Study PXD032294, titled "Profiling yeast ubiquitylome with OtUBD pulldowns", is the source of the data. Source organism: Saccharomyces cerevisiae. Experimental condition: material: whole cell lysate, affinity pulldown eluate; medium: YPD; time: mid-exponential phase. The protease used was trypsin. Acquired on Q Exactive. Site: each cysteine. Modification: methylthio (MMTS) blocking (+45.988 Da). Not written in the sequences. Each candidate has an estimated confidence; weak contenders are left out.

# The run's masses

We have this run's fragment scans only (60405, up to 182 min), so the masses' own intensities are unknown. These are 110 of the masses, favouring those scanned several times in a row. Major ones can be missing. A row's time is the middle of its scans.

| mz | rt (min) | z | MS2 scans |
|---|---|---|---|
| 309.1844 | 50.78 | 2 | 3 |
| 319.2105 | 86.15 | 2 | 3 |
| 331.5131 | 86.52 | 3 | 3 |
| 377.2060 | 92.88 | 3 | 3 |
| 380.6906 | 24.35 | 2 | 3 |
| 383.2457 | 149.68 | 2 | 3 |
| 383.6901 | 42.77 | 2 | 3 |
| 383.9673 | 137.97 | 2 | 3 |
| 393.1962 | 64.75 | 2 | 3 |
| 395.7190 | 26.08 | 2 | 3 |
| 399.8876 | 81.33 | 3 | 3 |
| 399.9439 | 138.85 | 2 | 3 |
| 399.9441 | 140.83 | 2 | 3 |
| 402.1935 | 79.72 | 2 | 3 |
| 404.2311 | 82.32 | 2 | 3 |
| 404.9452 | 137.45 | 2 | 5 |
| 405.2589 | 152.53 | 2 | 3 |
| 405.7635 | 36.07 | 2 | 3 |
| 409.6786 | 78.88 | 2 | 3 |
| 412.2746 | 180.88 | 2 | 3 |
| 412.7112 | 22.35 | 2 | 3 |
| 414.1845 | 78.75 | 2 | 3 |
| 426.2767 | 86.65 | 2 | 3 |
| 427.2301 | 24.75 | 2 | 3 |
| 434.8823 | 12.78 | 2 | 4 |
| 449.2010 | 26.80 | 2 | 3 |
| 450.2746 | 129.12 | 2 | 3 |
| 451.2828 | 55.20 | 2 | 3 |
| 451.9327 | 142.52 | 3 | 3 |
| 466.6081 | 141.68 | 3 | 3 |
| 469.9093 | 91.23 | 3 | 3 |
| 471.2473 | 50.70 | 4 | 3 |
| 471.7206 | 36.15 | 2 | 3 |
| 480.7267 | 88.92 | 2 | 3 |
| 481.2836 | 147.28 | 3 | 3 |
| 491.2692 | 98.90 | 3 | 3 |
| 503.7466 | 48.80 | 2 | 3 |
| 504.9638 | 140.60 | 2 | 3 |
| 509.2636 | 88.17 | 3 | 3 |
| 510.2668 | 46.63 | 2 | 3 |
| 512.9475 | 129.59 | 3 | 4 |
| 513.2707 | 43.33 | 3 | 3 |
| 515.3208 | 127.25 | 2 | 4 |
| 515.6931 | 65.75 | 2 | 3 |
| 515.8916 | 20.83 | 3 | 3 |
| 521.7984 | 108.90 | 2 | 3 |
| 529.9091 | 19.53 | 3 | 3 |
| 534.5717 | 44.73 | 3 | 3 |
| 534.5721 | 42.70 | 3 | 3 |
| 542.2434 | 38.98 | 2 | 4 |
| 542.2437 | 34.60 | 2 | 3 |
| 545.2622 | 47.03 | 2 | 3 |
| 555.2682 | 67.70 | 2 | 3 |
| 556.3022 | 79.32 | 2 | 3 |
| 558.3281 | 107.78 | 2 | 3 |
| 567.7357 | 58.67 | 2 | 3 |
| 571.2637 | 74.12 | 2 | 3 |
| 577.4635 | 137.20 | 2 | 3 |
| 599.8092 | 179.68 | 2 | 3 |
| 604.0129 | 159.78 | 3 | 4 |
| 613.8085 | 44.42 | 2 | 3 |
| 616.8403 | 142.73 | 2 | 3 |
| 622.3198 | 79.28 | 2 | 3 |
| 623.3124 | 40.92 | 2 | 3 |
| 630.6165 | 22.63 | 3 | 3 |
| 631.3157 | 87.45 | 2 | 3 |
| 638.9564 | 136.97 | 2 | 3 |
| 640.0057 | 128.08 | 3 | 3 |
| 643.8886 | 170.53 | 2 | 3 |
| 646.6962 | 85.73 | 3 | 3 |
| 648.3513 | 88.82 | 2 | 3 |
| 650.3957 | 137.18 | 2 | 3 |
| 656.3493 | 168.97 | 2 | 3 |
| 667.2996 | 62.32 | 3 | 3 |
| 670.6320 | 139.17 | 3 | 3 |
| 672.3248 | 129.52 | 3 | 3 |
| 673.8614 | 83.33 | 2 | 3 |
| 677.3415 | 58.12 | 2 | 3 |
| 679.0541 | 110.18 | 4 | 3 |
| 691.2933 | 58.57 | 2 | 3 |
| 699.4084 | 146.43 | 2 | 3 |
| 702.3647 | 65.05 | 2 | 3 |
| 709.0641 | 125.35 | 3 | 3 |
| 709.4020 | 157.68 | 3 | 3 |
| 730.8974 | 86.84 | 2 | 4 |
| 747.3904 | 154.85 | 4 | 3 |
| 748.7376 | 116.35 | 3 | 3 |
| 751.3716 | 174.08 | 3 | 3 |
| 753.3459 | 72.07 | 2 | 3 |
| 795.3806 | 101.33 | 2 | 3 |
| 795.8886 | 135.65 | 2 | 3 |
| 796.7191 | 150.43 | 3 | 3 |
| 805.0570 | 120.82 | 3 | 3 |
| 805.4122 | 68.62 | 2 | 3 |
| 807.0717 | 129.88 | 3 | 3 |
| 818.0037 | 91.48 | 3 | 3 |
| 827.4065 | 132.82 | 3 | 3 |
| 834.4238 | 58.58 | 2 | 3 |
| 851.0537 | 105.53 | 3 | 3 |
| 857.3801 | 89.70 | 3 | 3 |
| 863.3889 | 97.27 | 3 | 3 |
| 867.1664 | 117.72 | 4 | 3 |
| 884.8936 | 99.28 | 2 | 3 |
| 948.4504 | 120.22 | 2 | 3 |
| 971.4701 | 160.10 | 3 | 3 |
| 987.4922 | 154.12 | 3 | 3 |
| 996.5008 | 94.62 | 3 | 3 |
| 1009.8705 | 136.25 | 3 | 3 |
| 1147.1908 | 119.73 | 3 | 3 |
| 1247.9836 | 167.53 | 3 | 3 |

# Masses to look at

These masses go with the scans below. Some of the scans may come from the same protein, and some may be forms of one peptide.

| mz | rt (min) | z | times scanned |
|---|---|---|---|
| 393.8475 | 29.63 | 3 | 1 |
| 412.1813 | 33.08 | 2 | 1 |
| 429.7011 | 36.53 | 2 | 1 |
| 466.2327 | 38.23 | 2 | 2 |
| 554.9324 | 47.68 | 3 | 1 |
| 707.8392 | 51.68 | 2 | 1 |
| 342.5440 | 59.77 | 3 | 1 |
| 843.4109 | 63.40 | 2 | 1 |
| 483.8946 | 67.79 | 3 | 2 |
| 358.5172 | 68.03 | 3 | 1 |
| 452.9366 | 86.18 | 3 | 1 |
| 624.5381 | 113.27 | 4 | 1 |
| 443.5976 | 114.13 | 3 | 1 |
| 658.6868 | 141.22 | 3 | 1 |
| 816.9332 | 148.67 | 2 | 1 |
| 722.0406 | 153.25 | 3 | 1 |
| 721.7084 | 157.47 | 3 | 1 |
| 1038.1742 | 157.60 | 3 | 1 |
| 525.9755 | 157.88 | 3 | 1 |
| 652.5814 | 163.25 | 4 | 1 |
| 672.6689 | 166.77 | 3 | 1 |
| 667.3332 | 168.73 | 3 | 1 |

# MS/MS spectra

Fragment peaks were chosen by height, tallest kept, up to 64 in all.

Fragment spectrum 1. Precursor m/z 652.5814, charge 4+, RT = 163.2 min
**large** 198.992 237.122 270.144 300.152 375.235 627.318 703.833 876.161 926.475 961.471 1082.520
Peaks accounted for: 237.122 (y(4)-NH3++), 270.144 (b(3)-H2O), 300.152 (int LAD), 375.235 (y(3)), 627.318 (y(5)), 703.833 (y(12)++), 926.475 (y(8)), 961.471 (y(17)++)
Peptide candidates:
* SSLADVLSILAMTYSENGKHDSLR	0.60
* none of these	0.40
Source protein: 26S proteasome regulatory subunit RPN1 (RPN1, P38764), if the peptide is right

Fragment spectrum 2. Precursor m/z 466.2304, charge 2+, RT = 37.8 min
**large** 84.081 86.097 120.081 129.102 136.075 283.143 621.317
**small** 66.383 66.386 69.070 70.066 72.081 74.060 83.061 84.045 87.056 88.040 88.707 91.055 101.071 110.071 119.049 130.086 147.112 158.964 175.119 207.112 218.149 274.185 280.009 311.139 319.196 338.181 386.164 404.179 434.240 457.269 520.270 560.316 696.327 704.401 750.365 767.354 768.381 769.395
Peaks accounted for: 74.060 (imm T), 84.081 (imm K-NH3), 87.056 (imm N), 120.081 (imm F), 129.102 (y(1)-H2O), 130.086 (y(1)-NH3), 136.075 (imm Y), 147.112 (y(1)), 218.149 (y(2)), 283.143 (a(2)), 311.139 (b(2)), 319.196 (y(3)), 404.179 (int TSNT), 520.270 (y(5)), 621.317 (y(6)), 768.381 (y(7))
Peptide candidates:
* YFTSNTAK	0.99
Source protein: Probable kynurenine--oxoglutarate transaminase BNA3 (BNA3, P47039)

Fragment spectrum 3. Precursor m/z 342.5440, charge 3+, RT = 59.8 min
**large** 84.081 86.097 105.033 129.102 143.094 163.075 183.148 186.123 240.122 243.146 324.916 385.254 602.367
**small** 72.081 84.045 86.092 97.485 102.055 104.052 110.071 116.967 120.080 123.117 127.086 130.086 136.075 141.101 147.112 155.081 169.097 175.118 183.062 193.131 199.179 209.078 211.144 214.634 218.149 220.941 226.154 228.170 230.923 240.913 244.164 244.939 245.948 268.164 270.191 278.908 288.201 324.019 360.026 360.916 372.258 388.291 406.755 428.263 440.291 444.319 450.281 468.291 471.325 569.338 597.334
Peaks accounted for: 72.081 (imm V), 84.081 (imm K-NH3), 86.097 (imm L/I), 104.052 (imm M), 129.102 (y(1)-H2O), 130.086 (y(1)-NH3), 147.112 (y(1)), 186.123 (a(2)), 226.154 (y(2)-H2O), 244.164 (y(2)), 372.258 (y(3)), 406.755 (y(7)++), 471.325 (y(4)), 602.367 (y(5))
Peptide candidates:
* NVPIMVKPK	0.99
Source protein: Glycerol uptake/efflux facilitator protein (FPS1, P23900)

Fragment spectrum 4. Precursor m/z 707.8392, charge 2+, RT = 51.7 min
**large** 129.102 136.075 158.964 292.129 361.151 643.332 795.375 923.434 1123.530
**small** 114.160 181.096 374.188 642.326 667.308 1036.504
Peaks accounted for: 136.075 (imm Y), 292.129 (b(2)), 361.151 (b(3)-H2O), 667.308 (y(5)), 795.375 (y(6)), 923.434 (y(7)), 1036.504 (y(8)), 1123.530 (y(9))
Peptide candidates:
* YQSLQQSYNQR	0.99
Source protein: Syntaxin VAM3 (VAM3, Q12241)

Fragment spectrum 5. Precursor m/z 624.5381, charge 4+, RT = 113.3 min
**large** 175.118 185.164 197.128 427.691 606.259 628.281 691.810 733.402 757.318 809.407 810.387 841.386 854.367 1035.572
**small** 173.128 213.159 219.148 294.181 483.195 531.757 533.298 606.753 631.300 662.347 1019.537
Peaks accounted for: 175.118 (y(1)), 219.148 (a(2)), 427.691 (y(8)++), 531.757 (b(9)++), 606.259 (b(10)++), 628.281 (y(6)), 757.318 (y(7)), 854.367 (y(8))
Peptide candidates:
* VFEHLAHNNCIGIFPEGGSHDR	0.90
Source protein: Glycerol-3-phosphate O-acyltransferase 1 (SCT1, P32784)

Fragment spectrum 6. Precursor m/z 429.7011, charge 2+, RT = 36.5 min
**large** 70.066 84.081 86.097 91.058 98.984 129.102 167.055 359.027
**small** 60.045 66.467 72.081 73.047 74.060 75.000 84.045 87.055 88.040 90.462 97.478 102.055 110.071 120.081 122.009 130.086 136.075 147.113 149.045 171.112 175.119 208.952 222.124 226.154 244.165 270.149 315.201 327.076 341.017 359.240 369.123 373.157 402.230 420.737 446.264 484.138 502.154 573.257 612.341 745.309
Peaks accounted for: 60.045 (imm S), 70.066 (imm P), 84.081 (imm K-NH3), 86.097 (imm L/I), 110.071 (imm H), 129.102 (y(1)-H2O), 130.086 (y(1)-NH3), 147.113 (y(1)), 171.112 (b(2)), 226.154 (y(2)-H2O), 244.165 (y(2)), 270.149 (y(5)++), 315.201 (y(3)), 373.157 (y(7)++), 402.230 (y(4)), 745.309 (y(7))
Peptide candidates:
* LGCHSAPK	0.99
Source protein: Aspartate-semialdehyde dehydrogenase (HOM2, P13663)

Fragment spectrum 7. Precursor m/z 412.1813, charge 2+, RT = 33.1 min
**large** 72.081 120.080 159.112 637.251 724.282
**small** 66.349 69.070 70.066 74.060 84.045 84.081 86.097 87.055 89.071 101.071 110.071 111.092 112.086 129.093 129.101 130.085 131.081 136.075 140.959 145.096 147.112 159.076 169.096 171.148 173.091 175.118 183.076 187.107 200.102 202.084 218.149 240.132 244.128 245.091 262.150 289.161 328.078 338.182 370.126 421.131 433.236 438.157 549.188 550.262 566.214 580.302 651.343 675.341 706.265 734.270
Peaks accounted for: 72.081 (imm V), 84.045 (imm Q-NH3), 87.055 (imm N), 101.071 (imm Q), 112.086 (imm R-NH3), 131.081 (int SA-CO), 159.076 (int SA), 159.112 (a(2)), 169.096 (b(2)-H2O), 175.118 (y(1)), 187.107 (b(2)), 200.102 (int AQ), 240.132 (b(3)-H2O), 289.161 (y(2)), 421.131 (y(3)-NH3), 438.157 (y(3)), 549.188 (y(4)-NH3), 566.214 (y(4)), 637.251 (y(5)), 724.282 (y(6))
Peptide candidates:
* VSAQCNR	0.99
Source protein: Aspartate-semialdehyde dehydrogenase (HOM2, P13663)

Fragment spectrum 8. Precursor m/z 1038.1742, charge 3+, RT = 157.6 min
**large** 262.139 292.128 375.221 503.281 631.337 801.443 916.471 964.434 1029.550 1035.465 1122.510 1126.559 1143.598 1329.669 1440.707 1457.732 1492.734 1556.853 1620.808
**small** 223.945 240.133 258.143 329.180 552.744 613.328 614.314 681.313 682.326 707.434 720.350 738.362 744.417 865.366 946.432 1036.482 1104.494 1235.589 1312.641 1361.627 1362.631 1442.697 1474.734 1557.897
Peaks accounted for: 240.133 (int SAV-H2O), 258.143 (int SAV), 262.139 (y(2)), 292.128 (int YQ), 329.180 (int SAVA), 375.221 (y(3)), 503.281 (y(4)), 552.744 (b(12)-H2O++), 613.328 (y(5)-H2O), 614.314 (y(5)-NH3), 631.337 (y(5)), 681.313 (b(15)-H2O++), 738.362 (b(16)-NH3++), 744.417 (y(6)), 801.443 (y(7)), 865.366 (b(9)), 916.471 (y(8)), 946.432 (b(10)-H2O), 964.434 (b(10)), 1029.550 (y(9)), 1035.465 (b(11)), 1104.494 (b(12)-H2O), 1122.510 (b(12)), 1126.559 (y(10)-NH3), 1143.598 (y(10)), 1235.589 (b(13)), 1312.641 (y(11)-NH3), 1329.669 (y(11)), 1361.627 (b(15)-H2O), 1362.631 (b(15)-NH3), 1440.707 (y(12)-NH3), 1457.732 (y(12)), 1474.734 (b(16)-H2O), 1492.734 (b(16)), 1620.808 (y(13))
Peptide candidates:
* TKGDGM[Oxidation]TSAVASIGSIYQWNLDGLQQLDK	0.90
Source protein: 26S proteasome regulatory subunit RPN1 (RPN1, P38764)

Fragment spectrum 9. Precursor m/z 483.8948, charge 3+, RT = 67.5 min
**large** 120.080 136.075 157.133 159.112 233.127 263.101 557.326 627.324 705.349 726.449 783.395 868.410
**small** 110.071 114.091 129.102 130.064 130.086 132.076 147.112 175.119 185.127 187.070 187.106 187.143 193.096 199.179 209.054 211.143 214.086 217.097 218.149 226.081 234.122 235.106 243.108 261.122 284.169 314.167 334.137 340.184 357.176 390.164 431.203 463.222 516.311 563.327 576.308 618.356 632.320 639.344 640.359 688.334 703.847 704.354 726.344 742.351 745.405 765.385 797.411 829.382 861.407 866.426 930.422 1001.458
Peaks accounted for: 110.071 (imm H), 120.080 (imm F), 129.102 (y(1)-H2O), 130.086 (y(1)-NH3), 147.112 (y(1)), 159.112 (a(2)), 187.106 (b(2)), 284.169 (y(2)), 314.167 (y(5)++), 334.137 (int FDA), 431.203 (y(3)), 563.327 (y(5)-CH4SO), 627.324 (y(5)), 742.351 (y(6)), 765.385 (y(7)-CH4SO), 829.382 (y(7)), 866.426 (y(8)-CH4SO), 930.422 (y(8)), 1001.458 (y(9))
Peptide candidates:
* SVFDATSDPVM[Oxidation]HK	0.99
Source protein: 26S proteasome regulatory subunit RPN1 (RPN1, P38764)

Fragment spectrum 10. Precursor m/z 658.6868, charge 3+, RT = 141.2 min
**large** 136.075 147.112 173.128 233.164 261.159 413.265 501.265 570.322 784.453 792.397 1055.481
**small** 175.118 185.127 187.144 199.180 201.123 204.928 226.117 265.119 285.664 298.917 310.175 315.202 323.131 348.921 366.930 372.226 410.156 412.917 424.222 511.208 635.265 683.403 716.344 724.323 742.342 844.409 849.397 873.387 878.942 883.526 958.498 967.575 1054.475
Peaks accounted for: nothing assigned
Peptide candidates: unknown

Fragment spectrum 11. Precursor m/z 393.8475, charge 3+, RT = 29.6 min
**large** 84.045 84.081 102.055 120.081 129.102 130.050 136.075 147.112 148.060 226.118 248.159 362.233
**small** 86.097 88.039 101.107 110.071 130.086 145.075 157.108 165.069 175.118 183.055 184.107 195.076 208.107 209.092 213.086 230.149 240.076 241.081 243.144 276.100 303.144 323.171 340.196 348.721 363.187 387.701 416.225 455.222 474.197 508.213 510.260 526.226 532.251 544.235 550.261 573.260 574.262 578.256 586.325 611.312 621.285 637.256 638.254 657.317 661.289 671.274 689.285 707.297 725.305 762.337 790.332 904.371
Peaks accounted for: 84.045 (imm E-H2O), 84.081 (imm K-NH3), 88.039 (imm D), 101.107 (a(1)), 102.055 (imm E), 130.050 (y(1)-H2O), 136.075 (imm Y), 148.060 (y(1)), 226.118 (b(2)-NH3), 243.144 (b(2)), 323.171 (b(3)-NH3), 340.196 (b(3)), 387.701 (b(6)++), 455.222 (b(4)), 532.251 (int PDYR), 544.235 (y(4)-H2O), 578.256 (int YREE), 661.289 (int PDYRE), 707.297 (y(5)-H2O), 725.305 (y(5)), 790.332 (int PDYREE)
Peptide candidates:
* KNPDYREEE	0.99
Source protein: 26S proteasome regulatory subunit RPN1 (RPN1, P38764)

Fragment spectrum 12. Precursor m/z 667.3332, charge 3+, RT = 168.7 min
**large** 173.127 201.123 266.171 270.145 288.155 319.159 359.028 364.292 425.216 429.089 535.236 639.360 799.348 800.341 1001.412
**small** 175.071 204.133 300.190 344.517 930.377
Peaks accounted for: 175.071 (b(2)), 204.133 (y(2)), 270.145 (b(3)-H2O), 288.155 (b(3)), 300.190 (int VLS), 319.159 (y(3)), 535.236 (y(5)), 799.348 (y(7)), 930.377 (y(8)), 1001.412 (y(9))
Peptide candidates:
* SSLADVLSILAMTYSEN[Deamidated]GK	0.90
Source protein: 26S proteasome regulatory subunit RPN1 (RPN1, P38764)

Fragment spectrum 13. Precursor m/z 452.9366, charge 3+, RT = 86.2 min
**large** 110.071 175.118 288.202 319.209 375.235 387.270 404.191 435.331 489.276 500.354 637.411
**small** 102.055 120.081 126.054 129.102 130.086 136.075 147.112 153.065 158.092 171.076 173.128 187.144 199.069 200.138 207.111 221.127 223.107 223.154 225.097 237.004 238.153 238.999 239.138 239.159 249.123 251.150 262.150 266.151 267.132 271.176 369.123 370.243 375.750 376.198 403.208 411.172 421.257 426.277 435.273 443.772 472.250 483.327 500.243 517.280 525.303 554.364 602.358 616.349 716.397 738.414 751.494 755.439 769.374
Peaks accounted for: 158.092 (y(1)-NH3), 175.118 (y(1)), 262.150 (y(2)), 370.243 (b(3)), 375.235 (y(3)), 472.250 (y(4)-NH3), 483.327 (b(4)), 489.276 (y(4)), 554.364 (b(5)), 602.358 (y(5)), 716.397 (y(6)), 738.414 (b(7)-NH3), 755.439 (b(7))
Peptide candidates:
* KLQIASNLNISR	0.99
Source protein: G1/S-specific cyclin CLN2 (CLN2, P20438)

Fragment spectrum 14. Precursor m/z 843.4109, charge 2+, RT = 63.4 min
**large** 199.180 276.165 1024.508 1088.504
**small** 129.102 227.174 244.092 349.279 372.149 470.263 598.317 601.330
Peaks accounted for: 199.180 (a(2)), 227.174 (b(2)), 244.092 (int DQ), 276.165 (y(2)), 372.149 (int DQQ), 470.263 (b(4)), 598.317 (b(5)), 601.330 (y(5)), 1024.508 (y(9)-CH4SO), 1088.504 (y(9))
Peptide candidates:
* LIDQQPEM[Oxidation]NPVETR	0.90
Source protein: G1/S-specific cyclin CLN2 (CLN2, P20438)

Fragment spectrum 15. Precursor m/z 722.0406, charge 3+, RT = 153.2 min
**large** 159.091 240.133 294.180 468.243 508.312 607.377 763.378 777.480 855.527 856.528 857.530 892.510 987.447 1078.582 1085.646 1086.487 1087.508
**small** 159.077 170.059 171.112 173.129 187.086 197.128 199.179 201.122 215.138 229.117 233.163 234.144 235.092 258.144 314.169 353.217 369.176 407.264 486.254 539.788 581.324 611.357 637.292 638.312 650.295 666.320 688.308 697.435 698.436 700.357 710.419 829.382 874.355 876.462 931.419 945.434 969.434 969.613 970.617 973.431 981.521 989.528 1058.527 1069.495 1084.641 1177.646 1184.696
Peaks accounted for: 159.091 (imm W), 171.112 (b(2)), 240.133 (int TGV-H2O), 258.144 (int TGV), 294.180 (y(2)), 407.264 (y(3)), 508.312 (y(4)), 539.788 (y(9)++), 607.377 (y(5)), 666.320 (b(6)), 777.480 (y(7)), 829.382 (b(7)), 892.510 (y(8)), 969.434 (b(9)-H2O), 987.447 (b(9)), 1069.495 (b(10)-NH3), 1078.582 (y(9)), 1177.646 (y(10))
Peptide candidates:
* IGEQTHYTGVWN[Deamidated]GLVTIFK	0.99
Source protein: Mitochondrial oxaloacetate transport protein (OAC1, P32332)

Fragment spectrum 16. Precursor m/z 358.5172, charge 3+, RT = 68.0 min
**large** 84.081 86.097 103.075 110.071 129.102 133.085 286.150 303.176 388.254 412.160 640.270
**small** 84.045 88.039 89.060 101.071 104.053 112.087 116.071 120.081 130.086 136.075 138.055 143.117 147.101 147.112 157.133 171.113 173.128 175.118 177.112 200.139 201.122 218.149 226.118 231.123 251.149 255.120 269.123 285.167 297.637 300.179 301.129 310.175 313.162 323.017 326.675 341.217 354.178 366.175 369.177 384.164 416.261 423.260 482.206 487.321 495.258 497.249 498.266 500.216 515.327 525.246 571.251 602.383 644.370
Peaks accounted for: 84.045 (imm E-H2O), 86.097 (imm L/I), 88.039 (imm D), 101.071 (imm Q), 110.071 (imm H), 112.087 (imm R-NH3), 136.075 (imm Y), 175.118 (y(1)), 251.149 (int HL), 285.167 (y(2)-H2O), 286.150 (y(2)-NH3), 301.129 (int YH), 303.176 (y(2)), 366.175 (int HLD), 412.160 (b(3)-H2O), 416.261 (y(3)), 525.246 (b(4)-H2O), 640.270 (b(5)-H2O), 644.370 (y(5))
Peptide candidates:
* EYHLDLQR	0.98
Source protein: G1/S-specific cyclin CLN2 (CLN2, P20438)

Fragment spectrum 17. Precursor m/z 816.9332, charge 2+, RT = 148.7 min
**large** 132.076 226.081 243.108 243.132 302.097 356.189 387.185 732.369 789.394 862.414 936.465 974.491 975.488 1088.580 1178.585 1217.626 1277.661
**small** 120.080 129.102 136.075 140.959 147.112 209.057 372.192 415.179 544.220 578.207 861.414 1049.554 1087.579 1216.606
Peaks accounted for: 120.080 (imm F), 129.102 (y(1)-H2O), 147.112 (y(1)), 226.081 (b(2)-NH3), 243.108 (b(2)), 243.132 (int EI), 356.189 (b(3)), 732.369 (y(6)), 789.394 (y(7)), 936.465 (y(8)), 1049.554 (y(9)), 1178.585 (y(10)), 1277.661 (y(11))
Peptide candidates:
* NQLVEIFGEEDVLK	0.90
Source protein: Multisubstrate pseudouridine synthase 7 (PUS7, Q08647)

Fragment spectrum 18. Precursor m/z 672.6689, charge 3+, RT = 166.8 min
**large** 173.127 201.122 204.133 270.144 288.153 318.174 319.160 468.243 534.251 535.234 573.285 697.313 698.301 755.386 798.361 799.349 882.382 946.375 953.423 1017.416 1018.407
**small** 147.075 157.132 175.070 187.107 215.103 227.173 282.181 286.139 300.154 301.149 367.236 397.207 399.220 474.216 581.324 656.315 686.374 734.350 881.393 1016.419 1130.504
Against scan 12, this peptide measures about 16.01 Da heavier. Recurring here: that scan's b(2), b(3), y(2), y(3), y(5) and y(7). Moved by the same mass: scan 12's y(8) to 946.375, y(9) to 1017.416.
Peaks accounted for: 147.075 (a(2)), 173.127 (int SL-CO), 175.070 (b(2)), 187.107 (y(2)-NH3), 201.122 (int SL), 204.133 (y(2)), 215.103 (int DV), 227.173 (int IL), 270.144 (b(3)-H2O), 286.139 (int ADV), 288.153 (b(3)), 300.154 (int LAD), 301.149 (y(3)-H2O), 319.160 (y(3)), 399.220 (int LADV), 474.216 (b(5)), 535.234 (y(5)), 573.285 (b(6)), 686.374 (b(7)), 698.301 (y(6)), 755.386 (b(8)-H2O), 799.349 (y(7)), 882.382 (y(8)-CH4SO), 946.375 (y(8)), 953.423 (y(9)-CH4SO), 1017.416 (y(9)), 1130.504 (y(10))
Peptide candidates:
* SSLADVLSILAM[Oxidation]TYSEN[Deamidated]GK	0.90
Source protein: 26S proteasome regulatory subunit RPN1 (RPN1, P38764)

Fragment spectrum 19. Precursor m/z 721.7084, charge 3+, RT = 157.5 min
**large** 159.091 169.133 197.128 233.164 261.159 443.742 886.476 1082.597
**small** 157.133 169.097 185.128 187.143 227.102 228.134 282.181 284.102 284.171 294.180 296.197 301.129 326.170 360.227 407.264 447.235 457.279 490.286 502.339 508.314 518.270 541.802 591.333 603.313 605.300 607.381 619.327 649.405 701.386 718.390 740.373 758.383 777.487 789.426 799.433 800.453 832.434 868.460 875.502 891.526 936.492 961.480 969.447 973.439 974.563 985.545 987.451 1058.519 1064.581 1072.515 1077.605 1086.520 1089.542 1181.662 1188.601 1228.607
Relative to scan 15, this peptide measures about 1.00 Da lighter. Shared peaks include that scan's b(9), y(2), y(3), y(4), y(5) and y(7). Shifted by that mass: scan 15's y(8) to 891.526, y(9) to 1077.605.
Peaks accounted for: 159.091 (imm W), 294.180 (y(2)), 407.264 (y(3)), 508.314 (y(4)), 607.381 (y(5)), 777.487 (y(7)), 868.460 (y(15)++), 891.526 (y(8)), 969.447 (b(9)-H2O), 987.451 (b(9)), 1058.519 (a(10)), 1077.605 (y(9)), 1086.520 (b(10))
Peptide candidates:
* IGEQTHYTGVWNGLVTIFK	0.90
Source protein: Mitochondrial oxaloacetate transport protein (OAC1, P32332)

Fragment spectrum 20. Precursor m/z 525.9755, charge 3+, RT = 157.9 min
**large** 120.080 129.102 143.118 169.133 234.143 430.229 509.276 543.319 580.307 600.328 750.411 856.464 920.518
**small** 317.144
Peaks accounted for: 120.080 (imm F), 129.102 (y(1)-H2O), 234.143 (y(2)), 317.144 (int SSAA), 430.229 (b(5)), 509.276 (y(5)), 543.319 (b(6)), 580.307 (y(6)), 750.411 (y(8)), 920.518 (y(10))
Peptide candidates:
* ISSAAILGLGIAFAGSK	0.90
Source protein: 26S proteasome regulatory subunit RPN1 (RPN1, P38764)

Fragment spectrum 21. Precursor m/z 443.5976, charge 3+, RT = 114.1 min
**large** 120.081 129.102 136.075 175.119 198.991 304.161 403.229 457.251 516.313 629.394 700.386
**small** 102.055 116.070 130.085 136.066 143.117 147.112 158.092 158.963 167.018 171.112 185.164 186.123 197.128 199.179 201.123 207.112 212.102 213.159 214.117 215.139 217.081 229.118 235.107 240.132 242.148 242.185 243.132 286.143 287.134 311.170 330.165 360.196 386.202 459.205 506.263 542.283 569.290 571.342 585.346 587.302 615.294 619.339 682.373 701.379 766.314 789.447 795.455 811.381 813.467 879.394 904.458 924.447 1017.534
Peaks accounted for: 102.055 (imm E), 158.092 (y(1)-NH3), 175.119 (y(1)), 242.185 (b(2)), 287.134 (y(2)-NH3), 304.161 (y(2)), 330.165 (int TDL), 386.202 (y(3)-NH3), 403.229 (y(3)), 459.205 (int TDLE), 516.313 (y(4)), 571.342 (b(5)), 629.394 (y(5)), 682.373 (b(6)-H2O), 700.386 (b(6)), 795.455 (b(7)-H2O), 813.467 (b(7))
Peptide candidates:
* LKTDLELLVER	0.95
Source protein: 26S proteasome regulatory subunit RPN1 (RPN1, P38764)

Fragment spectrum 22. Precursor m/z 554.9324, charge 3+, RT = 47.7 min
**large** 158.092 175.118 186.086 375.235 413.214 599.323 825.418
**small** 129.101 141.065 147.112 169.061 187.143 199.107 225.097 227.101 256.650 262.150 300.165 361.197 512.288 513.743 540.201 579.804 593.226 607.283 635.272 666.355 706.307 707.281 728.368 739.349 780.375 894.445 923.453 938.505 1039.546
Peaks accounted for: 158.092 (a(2)), 169.061 (b(2)-NH3), 175.118 (y(1)), 186.086 (b(2)), 199.107 (int PE-CO), 225.097 (int SH), 227.101 (int PE), 256.650 (y(4)++), 262.150 (y(2)), 300.165 (y(5)++), 375.235 (y(3)), 413.214 (y(7)++), 512.288 (y(4)), 579.804 (y(10)-H2O++), 599.323 (y(5)), 707.281 (b(7)-H2O), 728.368 (y(6)), 739.349 (y(13)++), 825.418 (y(7)), 938.505 (y(8)), 1039.546 (y(9))
Peptide candidates:
* NADDAHTIPESHLSR	0.99
Source protein: Glycerol uptake/efflux facilitator protein (FPS1, P23900)

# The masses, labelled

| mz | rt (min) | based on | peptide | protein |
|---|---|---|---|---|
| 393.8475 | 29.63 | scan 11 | KNPDYREEE | RPN1 |
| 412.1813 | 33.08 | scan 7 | VSAQCNR | HOM2 |
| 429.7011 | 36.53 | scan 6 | LGCHSAPK | HOM2 |
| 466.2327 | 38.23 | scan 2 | YFTSNTAK | BNA3 |
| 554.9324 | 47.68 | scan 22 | NADDAHTIPESHLSR | FPS1 |
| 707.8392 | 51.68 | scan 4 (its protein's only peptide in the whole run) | YQSLQQSYNQR | VAM3 (rests on one peptide) |
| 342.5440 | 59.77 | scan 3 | NVPIMVKPK | FPS1 |
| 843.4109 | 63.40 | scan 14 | LIDQQPEM[Oxidation]NPVETR | CLN2 |
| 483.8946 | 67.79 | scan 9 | SVFDATSDPVM[Oxidation]HK | RPN1 |
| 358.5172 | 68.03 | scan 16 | EYHLDLQR | CLN2 |
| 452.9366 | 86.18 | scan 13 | KLQIASNLNISR | CLN2 |
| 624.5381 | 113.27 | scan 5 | VFEHLAHNNCIGIFPEGGSHDR | SCT1 |
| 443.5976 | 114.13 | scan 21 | LKTDLELLVER | RPN1 |
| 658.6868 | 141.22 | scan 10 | not assigned | - |
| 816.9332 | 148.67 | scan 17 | NQLVEIFGEEDVLK | PUS7 |
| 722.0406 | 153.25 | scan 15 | IGEQTHYTGVWN[Deamidated]GLVTIFK | OAC1 |
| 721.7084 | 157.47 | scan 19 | IGEQTHYTGVWNGLVTIFK | OAC1 |
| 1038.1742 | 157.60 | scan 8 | TKGDGM[Oxidation]TSAVASIGSIYQWNLDGLQQLDK | RPN1 |
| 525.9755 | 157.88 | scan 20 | ISSAAILGLGIAFAGSK | RPN1 |
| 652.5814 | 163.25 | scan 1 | SSLADVLSILAMTYSENGKHDSLR (uncertain) | RPN1, if the peptide is right |
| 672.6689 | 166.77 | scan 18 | SSLADVLSILAM[Oxidation]TYSEN[Deamidated]GK | RPN1 |
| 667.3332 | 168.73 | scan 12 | SSLADVLSILAMTYSEN[Deamidated]GK | RPN1 |

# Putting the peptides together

- Scans 3 and 22: 2 peptides of Glycerol uptake/efflux facilitator protein (FPS1, P23900). These scans cover residues 162-176 and 215-223 of its 669 residues.
- Scans 6 and 7: 2 peptides of Aspartate-semialdehyde dehydrogenase (HOM2, P13663). These scans cover residues 243-249 and 289-296 of its 365 residues.
- Scans 8, 9, 11, 12, 18, 20 and 21: 6 peptides of 26S proteasome regulatory subunit RPN1 (RPN1, P38764). These scans cover residues 45-55, 113-131, 296-308, 410-438, 485-501 and 985-993 of its 993 residues. Scan 1 may belong here too.
- Scans 13, 14 and 16: 3 peptides of G1/S-specific cyclin CLN2 (CLN2, P20438). These scans cover residues 61-74 and 356-375 of its 545 residues.